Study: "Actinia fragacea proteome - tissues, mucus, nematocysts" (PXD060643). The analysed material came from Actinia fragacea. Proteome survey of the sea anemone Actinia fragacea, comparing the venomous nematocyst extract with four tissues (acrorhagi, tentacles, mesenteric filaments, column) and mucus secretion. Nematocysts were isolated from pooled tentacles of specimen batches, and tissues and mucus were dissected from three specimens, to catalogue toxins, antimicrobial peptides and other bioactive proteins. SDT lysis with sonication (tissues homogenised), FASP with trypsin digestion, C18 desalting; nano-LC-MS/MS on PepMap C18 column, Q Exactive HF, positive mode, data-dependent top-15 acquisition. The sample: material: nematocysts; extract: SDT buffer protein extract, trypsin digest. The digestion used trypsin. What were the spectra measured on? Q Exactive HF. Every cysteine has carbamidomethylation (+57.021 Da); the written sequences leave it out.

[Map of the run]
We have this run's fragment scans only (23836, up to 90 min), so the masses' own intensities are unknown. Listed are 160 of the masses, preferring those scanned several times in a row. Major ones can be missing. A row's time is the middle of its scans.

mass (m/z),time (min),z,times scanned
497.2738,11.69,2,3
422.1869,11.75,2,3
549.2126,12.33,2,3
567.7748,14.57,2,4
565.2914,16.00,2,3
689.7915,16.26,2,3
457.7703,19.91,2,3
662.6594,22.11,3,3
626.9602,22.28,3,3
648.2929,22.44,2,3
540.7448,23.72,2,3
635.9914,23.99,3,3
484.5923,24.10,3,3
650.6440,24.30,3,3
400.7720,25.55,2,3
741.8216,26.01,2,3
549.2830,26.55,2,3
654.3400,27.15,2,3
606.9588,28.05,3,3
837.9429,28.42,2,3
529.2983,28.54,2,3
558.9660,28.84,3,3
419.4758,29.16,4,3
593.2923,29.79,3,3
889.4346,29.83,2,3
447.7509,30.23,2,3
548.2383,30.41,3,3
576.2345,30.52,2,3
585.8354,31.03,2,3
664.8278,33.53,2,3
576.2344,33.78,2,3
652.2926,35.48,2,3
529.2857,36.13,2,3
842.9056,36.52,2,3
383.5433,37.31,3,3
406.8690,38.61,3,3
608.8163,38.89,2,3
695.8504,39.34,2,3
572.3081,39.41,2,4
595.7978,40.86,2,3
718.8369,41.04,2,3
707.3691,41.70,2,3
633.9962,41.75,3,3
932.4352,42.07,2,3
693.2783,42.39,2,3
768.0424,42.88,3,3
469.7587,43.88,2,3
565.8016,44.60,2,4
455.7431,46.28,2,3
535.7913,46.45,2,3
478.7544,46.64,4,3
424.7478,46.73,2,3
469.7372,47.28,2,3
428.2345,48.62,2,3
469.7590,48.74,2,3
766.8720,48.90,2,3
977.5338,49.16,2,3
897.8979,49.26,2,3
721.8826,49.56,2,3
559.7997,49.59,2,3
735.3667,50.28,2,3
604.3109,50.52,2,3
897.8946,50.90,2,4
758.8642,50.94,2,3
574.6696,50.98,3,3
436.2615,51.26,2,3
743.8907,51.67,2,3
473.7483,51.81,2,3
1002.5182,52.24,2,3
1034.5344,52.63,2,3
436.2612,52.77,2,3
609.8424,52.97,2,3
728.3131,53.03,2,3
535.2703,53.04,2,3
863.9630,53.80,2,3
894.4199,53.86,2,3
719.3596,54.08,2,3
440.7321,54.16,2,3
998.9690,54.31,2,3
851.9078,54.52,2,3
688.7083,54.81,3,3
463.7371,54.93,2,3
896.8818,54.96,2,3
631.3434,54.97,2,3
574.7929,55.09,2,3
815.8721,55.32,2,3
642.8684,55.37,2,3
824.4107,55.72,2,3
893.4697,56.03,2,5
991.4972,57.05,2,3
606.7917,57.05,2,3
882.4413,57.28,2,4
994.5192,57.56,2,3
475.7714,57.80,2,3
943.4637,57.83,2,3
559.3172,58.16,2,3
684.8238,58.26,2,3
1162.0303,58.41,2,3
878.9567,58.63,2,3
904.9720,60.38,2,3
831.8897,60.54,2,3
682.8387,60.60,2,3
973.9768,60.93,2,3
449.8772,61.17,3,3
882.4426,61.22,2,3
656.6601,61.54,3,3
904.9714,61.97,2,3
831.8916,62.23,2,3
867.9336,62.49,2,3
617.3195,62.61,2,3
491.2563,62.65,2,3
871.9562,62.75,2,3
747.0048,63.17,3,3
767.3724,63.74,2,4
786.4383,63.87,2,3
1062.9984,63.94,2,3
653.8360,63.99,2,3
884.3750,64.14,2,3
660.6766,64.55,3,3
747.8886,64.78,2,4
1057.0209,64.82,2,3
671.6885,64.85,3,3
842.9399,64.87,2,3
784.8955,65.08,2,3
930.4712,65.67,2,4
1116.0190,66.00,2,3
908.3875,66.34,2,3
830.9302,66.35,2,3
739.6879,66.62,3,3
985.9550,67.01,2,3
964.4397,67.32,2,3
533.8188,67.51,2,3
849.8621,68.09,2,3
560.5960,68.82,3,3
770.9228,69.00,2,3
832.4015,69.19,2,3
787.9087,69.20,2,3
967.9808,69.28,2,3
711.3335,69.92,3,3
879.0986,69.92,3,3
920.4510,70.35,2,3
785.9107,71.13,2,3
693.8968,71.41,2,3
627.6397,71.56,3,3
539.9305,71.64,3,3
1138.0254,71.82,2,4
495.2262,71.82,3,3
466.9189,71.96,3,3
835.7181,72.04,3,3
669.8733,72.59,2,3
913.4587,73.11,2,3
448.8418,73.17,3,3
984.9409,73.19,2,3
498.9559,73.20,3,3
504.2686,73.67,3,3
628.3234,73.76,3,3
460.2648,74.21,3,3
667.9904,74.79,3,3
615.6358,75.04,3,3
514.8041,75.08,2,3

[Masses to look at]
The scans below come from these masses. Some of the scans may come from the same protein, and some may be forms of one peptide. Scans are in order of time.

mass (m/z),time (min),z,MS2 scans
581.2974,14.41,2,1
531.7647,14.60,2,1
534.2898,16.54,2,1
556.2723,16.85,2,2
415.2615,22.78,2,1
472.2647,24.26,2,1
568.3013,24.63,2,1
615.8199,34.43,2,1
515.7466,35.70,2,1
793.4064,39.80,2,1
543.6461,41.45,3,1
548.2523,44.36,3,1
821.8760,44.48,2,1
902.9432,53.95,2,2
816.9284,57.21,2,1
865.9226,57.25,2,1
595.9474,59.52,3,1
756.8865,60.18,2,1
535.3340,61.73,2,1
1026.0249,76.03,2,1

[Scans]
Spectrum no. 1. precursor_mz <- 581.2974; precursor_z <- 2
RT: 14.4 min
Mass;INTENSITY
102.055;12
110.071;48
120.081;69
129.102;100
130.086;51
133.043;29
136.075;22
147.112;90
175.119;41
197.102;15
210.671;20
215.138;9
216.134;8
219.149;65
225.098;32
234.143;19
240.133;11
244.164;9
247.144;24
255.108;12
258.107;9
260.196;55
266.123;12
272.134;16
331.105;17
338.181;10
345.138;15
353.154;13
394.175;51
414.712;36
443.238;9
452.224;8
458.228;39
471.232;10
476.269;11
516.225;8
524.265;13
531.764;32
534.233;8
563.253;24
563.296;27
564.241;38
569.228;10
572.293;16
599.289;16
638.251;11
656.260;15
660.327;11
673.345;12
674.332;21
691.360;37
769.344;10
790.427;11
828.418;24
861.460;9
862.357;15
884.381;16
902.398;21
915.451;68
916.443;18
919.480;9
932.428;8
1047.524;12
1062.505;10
Peptide: VFSHQSSELK (prob. 0.99)
Protein: S-formylglutathione hydrolase (LOC116303122, A0A6P8IPS6, Actinia tenebrosa)
Identified fragments: 102.055 Imm-E, 110.071 Imm-H, 120.081 Imm-F, 129.102 y1-H2O, 130.086 y1-NH3, 147.112 y1, 197.102 internal SH-CO, 219.149 a2, 225.098 internal SH, 247.144 b2, 260.196 y2, 266.123 internal HQ, 353.154 internal SHQ, 414.712 y7^2, 443.238 a4, 458.228 y8^2, 471.232 b4, 476.269 y4, 531.764 y9^2, 563.296 y5, 572.293 p-H2O^2, 599.289 b5, 673.345 y6-H2O, 674.332 y6-NH3, 691.360 y6, 828.418 y7, 884.381 b8-H2O, 902.398 b8, 915.451 y8

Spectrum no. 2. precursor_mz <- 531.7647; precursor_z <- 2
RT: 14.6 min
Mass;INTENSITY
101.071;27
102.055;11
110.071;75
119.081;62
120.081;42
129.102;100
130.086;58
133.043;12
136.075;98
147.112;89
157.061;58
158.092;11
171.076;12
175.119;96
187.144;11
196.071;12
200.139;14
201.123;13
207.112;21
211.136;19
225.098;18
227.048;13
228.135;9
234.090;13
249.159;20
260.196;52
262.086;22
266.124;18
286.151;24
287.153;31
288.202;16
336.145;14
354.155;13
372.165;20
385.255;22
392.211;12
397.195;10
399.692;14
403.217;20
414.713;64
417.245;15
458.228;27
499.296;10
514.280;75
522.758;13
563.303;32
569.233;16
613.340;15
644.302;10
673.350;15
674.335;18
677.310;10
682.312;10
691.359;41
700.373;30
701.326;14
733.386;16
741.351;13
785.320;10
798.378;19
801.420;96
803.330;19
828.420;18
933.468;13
Relative to scan 1, this peptide measures about 99.07 Da lighter. Recurring here: scan 1's y1, y2, y5, y6, y7, y7^2 and y8^2. Moved by the same mass: that scan's b4 to 372.165 (b3 here), b8 to 803.330 (b7 here).
Peptide: FSHQSSELK (prob. 0.99)
Protein: S-formylglutathione hydrolase (LOC116303122, A0A6P8IPS6, Actinia tenebrosa)
Identified fragments: 101.071 Imm-Q, 102.055 Imm-E, 110.071 Imm-H, 120.081 Imm-F, 129.102 y1-H2O, 130.086 y1-NH3, 147.112 y1, 207.112 a2, 260.196 y2, 354.155 b3-H2O, 372.165 b3, 414.713 y7^2, 458.228 y8^2, 522.758 p-H2O^2, 563.303 y5, 673.350 y6-H2O, 674.335 y6-NH3, 691.359 y6, 785.320 b7-H2O, 803.330 b7, 828.420 y7

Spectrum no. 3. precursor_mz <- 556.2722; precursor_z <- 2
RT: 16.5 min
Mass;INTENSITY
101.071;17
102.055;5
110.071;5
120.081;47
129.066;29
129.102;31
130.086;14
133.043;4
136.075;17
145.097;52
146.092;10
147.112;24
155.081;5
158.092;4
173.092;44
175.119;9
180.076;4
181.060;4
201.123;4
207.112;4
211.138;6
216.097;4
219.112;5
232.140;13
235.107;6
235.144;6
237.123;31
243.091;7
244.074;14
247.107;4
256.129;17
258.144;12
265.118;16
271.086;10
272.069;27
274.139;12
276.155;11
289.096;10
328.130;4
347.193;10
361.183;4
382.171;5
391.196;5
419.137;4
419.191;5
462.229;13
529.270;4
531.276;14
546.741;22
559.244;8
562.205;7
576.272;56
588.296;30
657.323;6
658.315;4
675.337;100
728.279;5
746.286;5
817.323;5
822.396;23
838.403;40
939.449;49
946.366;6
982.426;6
Peptide: TATYVNTEGR (prob. 0.99)
Protein: NADH-ubiquinone oxidoreductase 75 kDa subunit, mitochondrial (LOC116299210, A0A6P8I6V2, Actinia tenebrosa)
Identified fragments: 102.055 Imm-E, 136.075 Imm-Y, 145.097 a2, 155.081 b2-H2O, 158.092 y1-NH3, 173.092 b2, 175.119 y1, 216.097 internal NT, 232.140 y2, 237.123 internal TY-CO, 247.107 internal TY-H2O, 256.129 b3-H2O, 265.118 internal TY, 274.139 b3, 361.183 y3, 419.191 b4-H2O, 462.229 y4, 559.244 y5-NH3, 576.272 y5, 658.315 y6-NH3, 675.337 y6, 838.403 y7, 939.449 y8
Probably mixed in: QCFSGPSAEK (2+, m/z 555.75): 147.112 y1, 276.155 y2, 289.096 b2, 347.193 y3, 531.276 y5, 588.296 y6, 822.396 y8, 982.426 y9

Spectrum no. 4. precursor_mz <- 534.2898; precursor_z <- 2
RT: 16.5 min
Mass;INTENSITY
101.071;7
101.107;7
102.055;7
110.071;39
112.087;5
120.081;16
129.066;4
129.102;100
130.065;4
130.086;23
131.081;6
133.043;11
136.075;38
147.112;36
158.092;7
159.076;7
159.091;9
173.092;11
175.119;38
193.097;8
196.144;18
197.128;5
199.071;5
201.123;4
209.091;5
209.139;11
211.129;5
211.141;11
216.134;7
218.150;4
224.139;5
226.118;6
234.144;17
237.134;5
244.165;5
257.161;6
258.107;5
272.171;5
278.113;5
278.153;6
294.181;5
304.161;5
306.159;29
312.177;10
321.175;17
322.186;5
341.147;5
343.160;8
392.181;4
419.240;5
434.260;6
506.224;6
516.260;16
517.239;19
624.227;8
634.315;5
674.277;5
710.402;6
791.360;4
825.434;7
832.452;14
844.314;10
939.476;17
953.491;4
Peptide: KNDLYISSK (prob. 0.99)
Protein: Unconventional myosin-VIIa-like (LOC116295229, A0A6P8HR51, Actinia tenebrosa)
Identified fragments: 101.107 a1, 129.102 y1-H2O, 130.086 y1-NH3, 136.075 Imm-Y, 147.112 y1, 216.134 y2-H2O, 226.118 b2-NH3, 234.144 y2, 321.175 y3, 341.147 b3-NH3, 343.160 internal NDL, 392.181 internal DLY, 434.260 y4, 506.224 internal NDLY, 634.315 b5, 710.402 y6, 825.434 y7, 939.476 y8

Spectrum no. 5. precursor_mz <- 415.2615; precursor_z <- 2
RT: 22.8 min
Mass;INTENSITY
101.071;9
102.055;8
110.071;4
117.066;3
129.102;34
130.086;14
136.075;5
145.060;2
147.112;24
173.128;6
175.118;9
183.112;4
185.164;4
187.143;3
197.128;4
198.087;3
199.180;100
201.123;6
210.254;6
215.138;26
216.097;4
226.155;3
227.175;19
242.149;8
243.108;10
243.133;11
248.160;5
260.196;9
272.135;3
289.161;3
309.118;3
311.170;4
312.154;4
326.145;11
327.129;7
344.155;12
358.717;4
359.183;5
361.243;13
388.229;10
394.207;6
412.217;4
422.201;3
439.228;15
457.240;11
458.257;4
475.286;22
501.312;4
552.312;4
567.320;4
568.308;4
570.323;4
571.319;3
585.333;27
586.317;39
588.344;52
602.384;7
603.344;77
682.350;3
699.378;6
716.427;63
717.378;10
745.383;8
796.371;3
Peptide: LLQNTIK (prob. 0.95)
Protein: Uncharacterized protein LOC116300823 (LOC116300823, A0A6P8IFX5, Actinia tenebrosa)
Identified fragments: 101.071 Imm-Q, 129.102 y1-H2O, 130.086 y1-NH3, 147.112 y1, 187.143 internal TI-CO, 197.128 internal TI-H2O, 198.087 internal NT-H2O, 199.180 a2, 215.138 internal TI, 216.097 internal NT, 227.175 b2, 242.149 internal LQ, 243.108 internal QN, 260.196 y2, 326.145 internal QNT-H2O, 344.155 internal QNT, 358.717 y6^2, 361.243 y3, 457.240 internal LQNT, 458.257 y4-NH3, 475.286 y4, 552.312 b5-H2O, 570.323 b5, 585.333 y5-H2O, 586.317 y5-NH3, 603.344 y5, 716.427 y6

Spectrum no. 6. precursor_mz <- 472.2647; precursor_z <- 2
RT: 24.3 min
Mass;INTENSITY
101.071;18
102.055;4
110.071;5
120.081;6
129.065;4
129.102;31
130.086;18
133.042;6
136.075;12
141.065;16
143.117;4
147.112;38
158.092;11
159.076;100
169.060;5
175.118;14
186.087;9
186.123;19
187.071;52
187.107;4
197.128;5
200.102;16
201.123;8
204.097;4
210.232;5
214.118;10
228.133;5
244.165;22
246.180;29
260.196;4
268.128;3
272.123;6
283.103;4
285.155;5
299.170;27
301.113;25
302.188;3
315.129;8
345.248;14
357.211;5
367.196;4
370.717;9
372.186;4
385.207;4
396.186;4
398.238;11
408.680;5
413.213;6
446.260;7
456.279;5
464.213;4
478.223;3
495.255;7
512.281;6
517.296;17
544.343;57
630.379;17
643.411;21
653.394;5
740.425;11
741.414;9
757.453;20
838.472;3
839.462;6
Peptide: DANVAQVVK (prob. 0.99)
Protein: a variant or close relative of Uncharacterized protein LOC116300823 (LOC116300823, A0A6P8IFX5, Actinia tenebrosa)
Identified fragments: 101.071 Imm-Q, 129.102 y1-H2O, 130.086 y1-NH3, 147.112 y1, 158.092 internal AN-CO, 159.076 a2, 169.060 b2-H2O, 186.087 internal AN, 186.123 internal NV-CO, 187.071 b2, 200.102 internal AQ, 214.118 internal NV, 228.133 internal QV, 246.180 y2, 283.103 b3-H2O, 285.155 internal ANV, 299.170 internal VAQ, 301.113 b3, 345.248 y3, 370.717 y7-NH3^2, 398.238 internal VAQV, 413.213 internal NVAQ, 456.279 y4-NH3, 544.343 y5, 643.411 y6, 740.425 y7-NH3, 757.453 y7
Probably mixed in: DAQLAAEVK (2+, m/z 472.76): 315.129 b3, 446.260 y4, 517.296 y5, 630.379 y6

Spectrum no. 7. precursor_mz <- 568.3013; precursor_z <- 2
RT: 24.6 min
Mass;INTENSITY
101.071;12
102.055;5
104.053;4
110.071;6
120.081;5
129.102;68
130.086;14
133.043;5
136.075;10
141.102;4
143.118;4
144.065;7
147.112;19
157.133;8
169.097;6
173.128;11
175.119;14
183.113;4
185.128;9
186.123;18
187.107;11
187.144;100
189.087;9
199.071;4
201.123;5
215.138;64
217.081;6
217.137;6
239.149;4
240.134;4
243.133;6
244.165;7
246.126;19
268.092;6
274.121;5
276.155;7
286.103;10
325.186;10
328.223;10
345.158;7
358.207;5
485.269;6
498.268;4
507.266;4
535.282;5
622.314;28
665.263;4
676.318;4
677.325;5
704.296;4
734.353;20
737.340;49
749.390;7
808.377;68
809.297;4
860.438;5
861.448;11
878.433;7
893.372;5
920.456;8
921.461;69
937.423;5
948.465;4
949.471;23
Peptide: TLLADSSTTAR (prob. 0.99)
Protein: Unconventional myosin-VIIa-like (LOC116295229, A0A6P8HR51, Actinia tenebrosa)
Identified fragments: 157.133 internal LA-CO, 175.119 y1, 185.128 internal LA, 187.144 a2, 189.087 internal ST, 215.138 b2, 328.223 b3, 535.282 y5, 622.314 y6, 737.340 y7, 808.377 y8, 921.461 y9

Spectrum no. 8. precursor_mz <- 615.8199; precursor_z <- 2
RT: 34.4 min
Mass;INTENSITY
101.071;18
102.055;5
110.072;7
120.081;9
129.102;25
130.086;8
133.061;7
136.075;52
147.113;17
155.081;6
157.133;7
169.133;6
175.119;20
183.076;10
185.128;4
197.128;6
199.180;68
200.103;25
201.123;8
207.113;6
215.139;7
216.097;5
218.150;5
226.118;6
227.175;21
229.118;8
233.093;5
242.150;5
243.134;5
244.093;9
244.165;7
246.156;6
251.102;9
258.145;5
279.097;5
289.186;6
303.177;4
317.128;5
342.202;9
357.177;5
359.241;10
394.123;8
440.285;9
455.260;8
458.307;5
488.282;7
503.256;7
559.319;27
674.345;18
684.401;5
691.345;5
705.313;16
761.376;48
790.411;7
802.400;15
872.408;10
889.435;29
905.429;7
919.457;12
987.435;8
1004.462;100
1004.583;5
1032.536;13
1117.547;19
Peptide: ILDQSDAELAR (prob. 0.99)
Protein: ubiquitinyl hydrolase 1 (LOC116286800, A0A6P8H1G3, Actinia tenebrosa)
Identified fragments: 101.071 Imm-Q, 102.055 Imm-E, 157.133 internal LA-CO, 175.119 y1, 185.128 internal LA, 199.180 a2, 201.123 internal LD-CO, 215.139 internal EL-CO, 216.097 internal QS, 227.175 b2, 229.118 internal LD, 243.134 internal EL, 244.093 internal DQ, 246.156 y2, 342.202 b3, 357.177 internal LDQ, 359.241 y3, 488.282 y4, 559.319 y5, 674.345 y6, 761.376 y7, 889.435 y8, 987.435 y9-NH3, 1004.462 y9, 1117.547 y10

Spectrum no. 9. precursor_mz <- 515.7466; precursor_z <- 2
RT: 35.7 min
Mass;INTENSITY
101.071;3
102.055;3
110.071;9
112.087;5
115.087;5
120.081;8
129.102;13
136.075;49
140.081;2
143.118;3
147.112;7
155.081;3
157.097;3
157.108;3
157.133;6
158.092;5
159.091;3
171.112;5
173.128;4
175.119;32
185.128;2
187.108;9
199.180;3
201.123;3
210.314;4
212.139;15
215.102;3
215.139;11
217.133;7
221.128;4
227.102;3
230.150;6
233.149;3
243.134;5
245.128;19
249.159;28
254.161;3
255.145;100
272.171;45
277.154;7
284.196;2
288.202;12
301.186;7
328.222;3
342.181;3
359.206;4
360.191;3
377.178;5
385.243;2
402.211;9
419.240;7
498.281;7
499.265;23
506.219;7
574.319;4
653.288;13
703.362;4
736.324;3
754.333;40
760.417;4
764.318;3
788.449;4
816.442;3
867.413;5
Peptide: YLTFESDR (prob. 0.99)
Protein: Uncharacterized protein LOC116288498 isoform X1 (LOC116288498, A0A6P8HF14, Actinia tenebrosa)
Identified fragments: 102.055 Imm-E, 112.087 Imm-R-NH3, 120.081 Imm-F, 136.075 Imm-Y, 157.108 y1-H2O, 158.092 y1-NH3, 175.119 y1, 249.159 a2, 277.154 b2, 360.191 b3-H2O, 377.178 y3, 506.219 y4, 653.288 y5, 736.324 y6-H2O, 754.333 y6, 867.413 y7

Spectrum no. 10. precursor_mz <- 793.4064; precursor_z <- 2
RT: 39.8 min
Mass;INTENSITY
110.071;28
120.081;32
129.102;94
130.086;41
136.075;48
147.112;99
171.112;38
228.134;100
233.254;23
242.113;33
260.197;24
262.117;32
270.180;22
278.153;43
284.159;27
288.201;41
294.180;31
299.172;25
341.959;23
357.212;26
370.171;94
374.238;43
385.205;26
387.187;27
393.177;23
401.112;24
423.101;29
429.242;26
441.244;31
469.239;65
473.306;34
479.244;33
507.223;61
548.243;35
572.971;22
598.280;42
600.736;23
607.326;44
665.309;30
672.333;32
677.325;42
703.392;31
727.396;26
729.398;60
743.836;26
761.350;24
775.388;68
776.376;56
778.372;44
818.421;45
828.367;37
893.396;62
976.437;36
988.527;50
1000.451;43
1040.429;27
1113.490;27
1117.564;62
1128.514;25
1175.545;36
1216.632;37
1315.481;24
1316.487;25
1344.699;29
Peptide: PGSQVEAVDTEVNIK (prob. 0.99)
Protein: Uncharacterized protein LOC116288498 isoform X1 (LOC116288498, A0A6P8HF14, Actinia tenebrosa)
Identified fragments: 129.102 y1-H2O, 130.086 y1-NH3, 147.112 y1, 242.113 b3, 260.197 y2, 357.212 y3-NH3, 370.171 b4, 374.238 y3, 387.187 internal AVDT, 441.244 a5, 469.239 b5, 473.306 y4, 598.280 b6, 703.392 y6, 818.421 y7, 988.527 y9, 1113.490 b11, 1117.564 y10, 1216.632 y11, 1344.699 y12

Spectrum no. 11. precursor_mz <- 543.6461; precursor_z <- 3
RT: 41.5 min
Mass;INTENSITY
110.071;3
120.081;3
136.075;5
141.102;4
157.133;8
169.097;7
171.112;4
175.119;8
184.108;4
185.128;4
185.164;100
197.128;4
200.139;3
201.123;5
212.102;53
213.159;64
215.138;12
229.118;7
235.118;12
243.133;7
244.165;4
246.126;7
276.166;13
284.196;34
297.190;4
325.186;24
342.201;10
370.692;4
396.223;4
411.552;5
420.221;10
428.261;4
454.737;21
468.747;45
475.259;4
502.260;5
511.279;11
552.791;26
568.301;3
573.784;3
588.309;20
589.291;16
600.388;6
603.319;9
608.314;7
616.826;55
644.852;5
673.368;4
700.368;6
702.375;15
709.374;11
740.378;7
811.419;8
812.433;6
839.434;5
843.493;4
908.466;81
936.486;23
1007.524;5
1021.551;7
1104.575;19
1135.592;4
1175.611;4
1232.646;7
Peptide: LVALPNLPAHQQTAR (prob. 0.99)
Protein: Uncharacterized protein LOC116300823 (LOC116300823, A0A6P8IFX5, Actinia tenebrosa)
Identified fragments: 110.071 Imm-H, 141.102 internal PA-CO, 157.133 internal AL-CO, 169.097 internal PA, 171.112 internal VA, 175.119 y1, 184.108 internal PN-CO, 185.128 internal AL, 185.164 a2, 212.102 internal PN, 213.159 b2, 284.196 b3, 325.186 internal LPN, 370.692 y6^2, 396.223 internal ALPN, 454.737 y8^2, 475.259 y4, 511.279 y9^2, 568.301 y10^2, 603.319 y5, 608.314 y11-NH3^2, 616.826 y11^2, 673.368 y12^2, 700.368 y13-NH3^2, 740.378 y6, 811.419 y7, 908.466 y8, 1021.551 y9, 1135.592 y10, 1232.646 y11
Probably mixed in: IVEIAPAPHISPETR (3+, m/z 543.97): 276.166 y2, 342.201 b3, 502.260 y4, 589.291 y5, 702.375 y6, 839.434 y7, 936.486 y8, 1007.524 y9, 1104.575 y10, 1175.611 y11

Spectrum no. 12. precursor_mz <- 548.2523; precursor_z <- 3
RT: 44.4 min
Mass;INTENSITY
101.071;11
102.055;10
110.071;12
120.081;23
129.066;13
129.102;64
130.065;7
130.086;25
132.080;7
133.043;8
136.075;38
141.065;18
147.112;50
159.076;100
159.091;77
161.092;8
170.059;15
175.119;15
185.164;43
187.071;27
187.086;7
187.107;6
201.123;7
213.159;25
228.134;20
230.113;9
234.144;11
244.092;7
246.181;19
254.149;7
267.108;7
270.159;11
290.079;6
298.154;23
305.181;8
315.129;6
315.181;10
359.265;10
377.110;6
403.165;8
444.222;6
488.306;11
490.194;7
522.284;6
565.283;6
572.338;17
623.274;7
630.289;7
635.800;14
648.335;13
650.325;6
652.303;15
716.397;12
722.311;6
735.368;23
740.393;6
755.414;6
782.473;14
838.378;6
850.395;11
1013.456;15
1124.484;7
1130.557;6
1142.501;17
Peptide: DAWKEYDSCELVK (prob. 0.99)
Protein: S-formylglutathione hydrolase (LOC116303122, A0A6P8IPS6, Actinia tenebrosa)
Identified fragments: 102.055 Imm-E, 129.102 y1-H2O, 130.086 y1-NH3, 133.043 Imm-C(cam), 136.075 Imm-Y, 147.112 y1, 159.076 a2, 159.091 Imm-W, 185.164 internal LV-CO, 187.071 b2, 213.159 internal LV, 246.181 y2, 290.079 internal CE, 315.181 internal WK, 359.265 y3, 377.110 internal SCE, 403.165 internal CEL, 444.222 internal WKE, 488.306 y4, 490.194 internal SCEL, 630.289 b5, 635.800 y10^2, 648.335 y5, 735.368 y6, 850.395 y7, 1013.456 y8, 1124.484 y9-H2O, 1142.501 y9

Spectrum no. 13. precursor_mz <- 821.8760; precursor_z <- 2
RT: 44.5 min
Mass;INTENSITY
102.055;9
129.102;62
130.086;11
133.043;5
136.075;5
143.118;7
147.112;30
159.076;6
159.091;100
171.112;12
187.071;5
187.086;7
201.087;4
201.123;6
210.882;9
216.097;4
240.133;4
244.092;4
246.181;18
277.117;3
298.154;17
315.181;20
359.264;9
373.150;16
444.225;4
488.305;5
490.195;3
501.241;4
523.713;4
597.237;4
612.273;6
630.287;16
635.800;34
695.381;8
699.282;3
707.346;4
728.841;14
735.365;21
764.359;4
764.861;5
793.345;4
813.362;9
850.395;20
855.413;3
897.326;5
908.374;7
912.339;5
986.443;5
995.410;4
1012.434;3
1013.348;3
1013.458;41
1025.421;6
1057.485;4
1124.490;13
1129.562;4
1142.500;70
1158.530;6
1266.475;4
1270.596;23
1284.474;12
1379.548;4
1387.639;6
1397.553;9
Same neutral mass as scan 12, at another charge and at about the same time. Recurring here: scan 12's y2, y3, y4, y6, y7, y8, y9 and y10^2.
Peptide: DAWKEYDSCELVK (prob. 0.99)
Protein: S-formylglutathione hydrolase (LOC116303122, A0A6P8IPS6, Actinia tenebrosa)
Identified fragments: 102.055 Imm-E, 129.102 y1-H2O, 130.086 y1-NH3, 133.043 Imm-C(cam), 136.075 Imm-Y, 147.112 y1, 159.076 a2, 159.091 Imm-W, 187.071 b2, 246.181 y2, 315.181 internal WK, 359.264 y3, 373.150 b3, 444.225 internal WKE, 488.305 y4, 490.195 internal SCEL, 501.241 b4, 612.273 b5-H2O, 630.287 b5, 635.800 y10^2, 699.282 b11^2, 728.841 y11^2, 735.365 y6, 764.359 y12^2, 764.861 y12^2 iso1, 793.345 b6, 813.362 p-NH3^2, 850.395 y7, 908.374 b7, 995.410 b8, 1013.458 y8, 1124.490 y9-H2O, 1142.500 y9, 1266.475 b10-H2O, 1270.596 y10, 1284.474 b10, 1379.548 b11-H2O, 1397.553 b11

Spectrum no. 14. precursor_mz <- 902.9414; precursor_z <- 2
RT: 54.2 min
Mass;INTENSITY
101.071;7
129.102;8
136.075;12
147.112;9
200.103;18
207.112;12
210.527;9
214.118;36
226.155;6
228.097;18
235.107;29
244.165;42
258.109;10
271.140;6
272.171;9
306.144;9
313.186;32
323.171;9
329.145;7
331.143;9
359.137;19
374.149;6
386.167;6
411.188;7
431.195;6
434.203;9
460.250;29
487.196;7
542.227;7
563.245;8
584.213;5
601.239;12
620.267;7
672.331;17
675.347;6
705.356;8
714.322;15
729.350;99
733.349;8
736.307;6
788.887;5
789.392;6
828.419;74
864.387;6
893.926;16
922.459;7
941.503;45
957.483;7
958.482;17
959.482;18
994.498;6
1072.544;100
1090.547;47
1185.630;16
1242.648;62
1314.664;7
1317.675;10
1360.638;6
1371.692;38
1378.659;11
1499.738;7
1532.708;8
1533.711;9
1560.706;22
Peptide: YAAQEGIMIVGPDTSPR (prob. 0.90)
Protein: S-formylglutathione hydrolase (LOC116303122, A0A6P8IPS6, Actinia tenebrosa)
Identified fragments: 101.071 Imm-Q, 136.075 Imm-Y, 200.103 internal AQ, 207.112 a2, 235.107 b2, 258.109 internal QE, 271.140 internal AAQ, 272.171 y2, 306.144 b3, 329.145 internal AQE, 386.167 internal AQEG, 431.195 internal EGIM, 434.203 b4, 460.250 y4, 563.245 b5, 620.267 b6, 672.331 y6, 705.356 a7, 729.350 y7, 733.349 b7, 828.419 y8, 864.387 b8, 941.503 y9, 1072.544 y10, 1185.630 y11, 1242.648 y12, 1371.692 y13, 1499.738 y14, 1533.711 b15

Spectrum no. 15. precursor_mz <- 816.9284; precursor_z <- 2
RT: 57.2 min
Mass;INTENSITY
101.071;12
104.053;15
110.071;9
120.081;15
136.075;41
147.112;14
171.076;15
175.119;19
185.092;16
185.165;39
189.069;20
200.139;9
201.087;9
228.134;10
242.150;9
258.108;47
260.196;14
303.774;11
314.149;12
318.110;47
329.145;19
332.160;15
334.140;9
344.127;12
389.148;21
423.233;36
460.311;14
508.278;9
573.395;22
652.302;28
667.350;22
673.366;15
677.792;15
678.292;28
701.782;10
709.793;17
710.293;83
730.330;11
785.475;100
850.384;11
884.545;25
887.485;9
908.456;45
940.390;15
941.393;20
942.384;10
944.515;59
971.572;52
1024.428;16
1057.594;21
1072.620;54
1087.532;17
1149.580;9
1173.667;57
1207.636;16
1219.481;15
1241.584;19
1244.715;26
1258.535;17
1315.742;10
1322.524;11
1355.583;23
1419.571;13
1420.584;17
Peptide: MGEAATTSVPDLTVIK (prob. 0.99)
Protein: ubiquitinyl hydrolase 1 (LOC116286800, A0A6P8H1G3, Actinia tenebrosa)
Identified fragments: 104.053 Imm-M, 147.112 y1, 189.069 b2, 258.108 internal GEA, 260.196 y2, 318.110 b3, 329.145 internal GEAA, 389.148 b4, 460.311 y4, 573.395 y5, 785.475 y7, 884.545 y8, 971.572 y9, 1072.620 y10, 1173.667 y11, 1244.715 y12, 1315.742 y13

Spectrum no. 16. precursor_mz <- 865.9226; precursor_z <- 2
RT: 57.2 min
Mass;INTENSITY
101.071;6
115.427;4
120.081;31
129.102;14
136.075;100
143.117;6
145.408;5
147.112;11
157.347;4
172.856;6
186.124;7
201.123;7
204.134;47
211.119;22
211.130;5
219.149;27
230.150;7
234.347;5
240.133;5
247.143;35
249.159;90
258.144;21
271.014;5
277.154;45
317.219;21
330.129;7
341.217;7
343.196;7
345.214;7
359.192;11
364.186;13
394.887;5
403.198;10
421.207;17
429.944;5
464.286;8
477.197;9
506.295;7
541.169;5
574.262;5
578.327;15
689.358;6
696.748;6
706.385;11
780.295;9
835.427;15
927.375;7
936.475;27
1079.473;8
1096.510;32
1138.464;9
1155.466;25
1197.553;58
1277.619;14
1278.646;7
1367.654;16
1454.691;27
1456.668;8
Peptide: YLSGLTCTEQNFIGK (prob. 0.99)
Protein: S-formylglutathione hydrolase (LOC116303122, A0A6P8IPS6, Actinia tenebrosa)
Identified fragments: 101.071 Imm-Q, 120.081 Imm-F, 129.102 y1-H2O, 136.075 Imm-Y, 147.112 y1, 186.124 y2-H2O, 201.123 internal LS, 204.134 y2, 240.133 internal LSG-H2O, 249.159 a2, 258.144 internal LSG, 277.154 b2, 317.219 y3, 359.192 internal SGLT, 364.186 b3, 403.198 b4-H2O, 421.207 b4, 464.286 y4, 578.327 y5, 689.358 y6-NH3, 706.385 y6, 835.427 y7, 936.475 y8, 1079.473 y9-NH3, 1096.510 y9, 1197.553 y10, 1367.654 y12, 1454.691 y13

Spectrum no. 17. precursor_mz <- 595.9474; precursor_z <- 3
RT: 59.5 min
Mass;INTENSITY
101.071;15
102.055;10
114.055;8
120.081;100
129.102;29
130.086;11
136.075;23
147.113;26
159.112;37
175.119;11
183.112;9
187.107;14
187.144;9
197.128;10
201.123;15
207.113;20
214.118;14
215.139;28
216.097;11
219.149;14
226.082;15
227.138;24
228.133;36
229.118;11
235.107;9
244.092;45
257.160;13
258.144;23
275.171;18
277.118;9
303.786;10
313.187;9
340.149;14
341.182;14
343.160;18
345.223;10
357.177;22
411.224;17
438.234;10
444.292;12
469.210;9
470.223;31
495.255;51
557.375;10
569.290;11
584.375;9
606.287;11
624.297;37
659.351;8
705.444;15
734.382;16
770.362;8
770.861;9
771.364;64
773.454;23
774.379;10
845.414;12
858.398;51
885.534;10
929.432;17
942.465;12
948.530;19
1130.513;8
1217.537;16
Peptide: [+42.0106]-ALNEVSSNASFEGYQK (prob. 0.99)
Protein: S-formylglutathione hydrolase (LOC116303122, A0A6P8IPS6, Actinia tenebrosa)
Identified fragments: 101.071 Imm-Q, 102.055 Imm-E, 114.055 b1, 120.081 Imm-F, 129.102 y1-H2O, 130.086 y1-NH3, 136.075 Imm-Y, 147.113 y1, 159.112 internal VS-CO, 187.107 internal VS, 201.123 internal EV-CO, 207.113 internal SF-CO, 216.097 internal NE-CO, 226.082 internal NE-H2O, 227.138 b2, 228.133 internal LN, 229.118 internal EV, 235.107 internal SF, 244.092 internal NE, 257.160 y2-H2O, 258.144 y2-NH3, 275.171 y2, 277.118 internal FE, 313.187 a3, 341.182 b3, 343.160 internal NEV, 357.177 internal LNE, 438.234 y3, 470.223 b4, 495.255 y4, 569.290 b5, 606.287 y5-H2O, 624.297 y5, 771.364 y6, 858.398 y7, 929.432 y8, 1130.513 y10, 1217.537 y11

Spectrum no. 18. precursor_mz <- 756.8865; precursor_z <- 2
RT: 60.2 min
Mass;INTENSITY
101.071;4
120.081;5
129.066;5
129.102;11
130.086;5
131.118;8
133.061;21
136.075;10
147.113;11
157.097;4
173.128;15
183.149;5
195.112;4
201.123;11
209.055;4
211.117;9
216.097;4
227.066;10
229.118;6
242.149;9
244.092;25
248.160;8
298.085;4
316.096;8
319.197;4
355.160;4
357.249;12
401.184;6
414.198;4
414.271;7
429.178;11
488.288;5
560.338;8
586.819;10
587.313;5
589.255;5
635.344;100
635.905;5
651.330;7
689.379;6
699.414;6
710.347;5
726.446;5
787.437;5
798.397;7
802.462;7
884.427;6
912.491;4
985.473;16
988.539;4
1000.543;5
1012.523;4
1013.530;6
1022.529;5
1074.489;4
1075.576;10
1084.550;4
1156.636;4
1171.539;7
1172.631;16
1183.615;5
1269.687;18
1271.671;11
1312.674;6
Peptide: DQPPSWLELQATK (prob. 0.99)
Protein: Unconventional myosin-VIIa-like (LOC116295229, A0A6P8HR51, Actinia tenebrosa)
Identified fragments: 101.071 Imm-Q, 129.102 y1-H2O, 130.086 y1-NH3, 147.113 y1, 195.112 internal PP, 216.097 a2, 227.066 b2-NH3, 244.092 b2, 248.160 y2, 319.197 y3, 560.338 y5, 586.819 y10^2, 635.344 y11^2, 689.379 y6, 710.347 internal PPSWLE, 802.462 y7, 988.539 y8, 1075.576 y9, 1172.631 y10, 1269.687 y11
Probably mixed in: IQDGVNVEAVMPLK (2+, m/z 756.91): 242.149 b2, 357.249 y3, 414.198 b4, 488.288 y4, 787.437 y7, 1000.543 y9, 1156.636 y11, 1271.671 y12

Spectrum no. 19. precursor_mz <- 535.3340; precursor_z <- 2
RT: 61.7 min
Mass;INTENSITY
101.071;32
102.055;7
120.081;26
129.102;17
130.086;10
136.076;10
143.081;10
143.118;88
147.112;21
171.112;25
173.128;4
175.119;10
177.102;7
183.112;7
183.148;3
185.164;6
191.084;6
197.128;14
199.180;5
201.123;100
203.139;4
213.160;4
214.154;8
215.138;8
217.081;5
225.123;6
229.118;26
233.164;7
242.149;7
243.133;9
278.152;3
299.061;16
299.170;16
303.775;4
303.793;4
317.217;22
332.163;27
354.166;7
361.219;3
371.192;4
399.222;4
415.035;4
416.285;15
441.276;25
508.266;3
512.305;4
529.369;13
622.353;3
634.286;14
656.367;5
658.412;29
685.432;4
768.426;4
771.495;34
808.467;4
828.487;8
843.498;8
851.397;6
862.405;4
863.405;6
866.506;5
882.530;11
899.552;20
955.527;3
Peptide: GIQIELVGLK (prob. 0.99)
Protein: Uncharacterized protein LOC116300823 (LOC116300823, A0A6P8IFX5, Actinia tenebrosa)
Identified fragments: 101.071 Imm-Q, 102.055 Imm-E, 129.102 y1-H2O, 130.086 y1-NH3, 143.118 a2, 147.112 y1, 171.112 b2, 299.170 b3, 317.217 y3, 371.192 internal QIE, 399.222 internal ELVG, 416.285 y4, 441.276 y8-H2O^2, 529.369 y5, 658.412 y6, 771.495 y7, 882.530 y8-NH3, 899.552 y8

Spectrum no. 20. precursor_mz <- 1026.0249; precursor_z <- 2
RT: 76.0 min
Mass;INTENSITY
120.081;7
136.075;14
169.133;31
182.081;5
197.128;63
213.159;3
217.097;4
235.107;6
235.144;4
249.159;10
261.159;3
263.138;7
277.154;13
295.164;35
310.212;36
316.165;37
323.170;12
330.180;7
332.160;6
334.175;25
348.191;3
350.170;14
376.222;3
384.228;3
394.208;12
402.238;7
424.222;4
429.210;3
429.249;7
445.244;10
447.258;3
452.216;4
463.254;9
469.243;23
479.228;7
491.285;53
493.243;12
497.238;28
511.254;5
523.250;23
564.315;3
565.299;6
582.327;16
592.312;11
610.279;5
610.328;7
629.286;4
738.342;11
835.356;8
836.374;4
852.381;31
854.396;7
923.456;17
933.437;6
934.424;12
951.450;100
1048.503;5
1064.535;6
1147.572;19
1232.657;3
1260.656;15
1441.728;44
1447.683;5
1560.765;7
Peptide: FSVYIPPQAESQNVPVLY (prob. 0.90)
Protein: S-formylglutathione hydrolase (LOC116303122, A0A6P8IPS6, Actinia tenebrosa)
Identified fragments: 120.081 Imm-F, 136.075 Imm-Y, 182.081 y1, 217.097 b2-H2O, 235.107 b2, 277.154 y2-H2O, 295.164 y2, 310.212 internal PVL, 316.165 b3-H2O, 323.170 internal PPQ, 332.160 internal SVY-H2O, 334.175 b3, 350.170 internal SVY, 376.222 y3-H2O, 394.208 internal PPQA, 429.210 internal SQNV, 463.254 internal SVYI, 469.243 a4, 479.228 b4-H2O, 491.285 y4, 497.238 b4, 523.250 internal PPQAE, 592.312 b5-H2O, 610.279 internal PPQAES, 1441.728 y13, 1560.765 b14

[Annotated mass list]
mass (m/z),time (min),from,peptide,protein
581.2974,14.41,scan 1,VFSHQSSELK,S-formylglutathione hydrolase (A0A6P8IPS6)
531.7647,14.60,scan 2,FSHQSSELK,S-formylglutathione hydrolase (A0A6P8IPS6)
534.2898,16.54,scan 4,KNDLYISSK,Unconventional myosin-VIIa-like (A0A6P8HR51)
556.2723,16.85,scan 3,TATYVNTEGR,"NADH-ubiquinone oxidoreductase 75 kDa subunit, mitochondrial (A0A6P8I6V2)"
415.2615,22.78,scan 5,LLQNTIK,Uncharacterized protein LOC116300823 (A0A6P8IFX5)
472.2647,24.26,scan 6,DANVAQVVK,a variant or close relative of Uncharacterized protein LOC116300823 (A0A6P8IFX5)
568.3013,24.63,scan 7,TLLADSSTTAR,Unconventional myosin-VIIa-like (A0A6P8HR51)
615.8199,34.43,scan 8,ILDQSDAELAR,ubiquitinyl hydrolase 1 (A0A6P8H1G3)
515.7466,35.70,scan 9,YLTFESDR,Uncharacterized protein LOC116288498 isoform X1 (A0A6P8HF14)
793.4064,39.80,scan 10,PGSQVEAVDTEVNIK,Uncharacterized protein LOC116288498 isoform X1 (A0A6P8HF14)
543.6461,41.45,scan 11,LVALPNLPAHQQTAR,Uncharacterized protein LOC116300823 (A0A6P8IFX5)
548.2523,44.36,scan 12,DAWKEYDSCELVK,S-formylglutathione hydrolase (A0A6P8IPS6)
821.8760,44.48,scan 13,DAWKEYDSCELVK,S-formylglutathione hydrolase (A0A6P8IPS6)
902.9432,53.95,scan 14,YAAQEGIMIVGPDTSPR,S-formylglutathione hydrolase (A0A6P8IPS6)
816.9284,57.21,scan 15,MGEAATTSVPDLTVIK,ubiquitinyl hydrolase 1 (A0A6P8H1G3)
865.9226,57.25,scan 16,YLSGLTCTEQNFIGK,S-formylglutathione hydrolase (A0A6P8IPS6)
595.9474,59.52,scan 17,[+42.0106]-ALNEVSSNASFEGYQK,S-formylglutathione hydrolase (A0A6P8IPS6)
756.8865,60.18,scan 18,DQPPSWLELQATK,Unconventional myosin-VIIa-like (A0A6P8HR51)
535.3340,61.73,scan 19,GIQIELVGLK,Uncharacterized protein LOC116300823 (A0A6P8IFX5)
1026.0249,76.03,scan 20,FSVYIPPQAESQNVPVLY,S-formylglutathione hydrolase (A0A6P8IPS6)

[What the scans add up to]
- Scans 1, 2, 12, 13, 14, 16, 17 and 20: 7 peptides of S-formylglutathione hydrolase (LOC116303122, A0A6P8IPS6, Actinia tenebrosa). These scans cover residues 2-27, 32-64, 70-86 and 197-209 of its 281 residues.
- Scans 4, 7 and 18: 3 peptides of Unconventional myosin-VIIa-like (LOC116295229, A0A6P8HR51, Actinia tenebrosa). These scans cover residues 533-541, 1212-1224 and 1242-1252 of its 2158 residues.
- Scans 5, 6, 11 and 19: 4 peptides of Uncharacterized protein LOC116300823 (LOC116300823, A0A6P8IFX5, Actinia tenebrosa) or of its close relatives.
- Scans 8 and 15: 2 peptides of ubiquitinyl hydrolase 1 (LOC116286800, A0A6P8H1G3, Actinia tenebrosa). These scans cover residues 1234-1249 and 1285-1295 of its 2528 residues.
- Scans 9 and 10: 2 peptides of Uncharacterized protein LOC116288498 isoform X1 (LOC116288498, A0A6P8HF14, Actinia tenebrosa). These scans cover residues 222-236 and 569-576 of its 781 residues.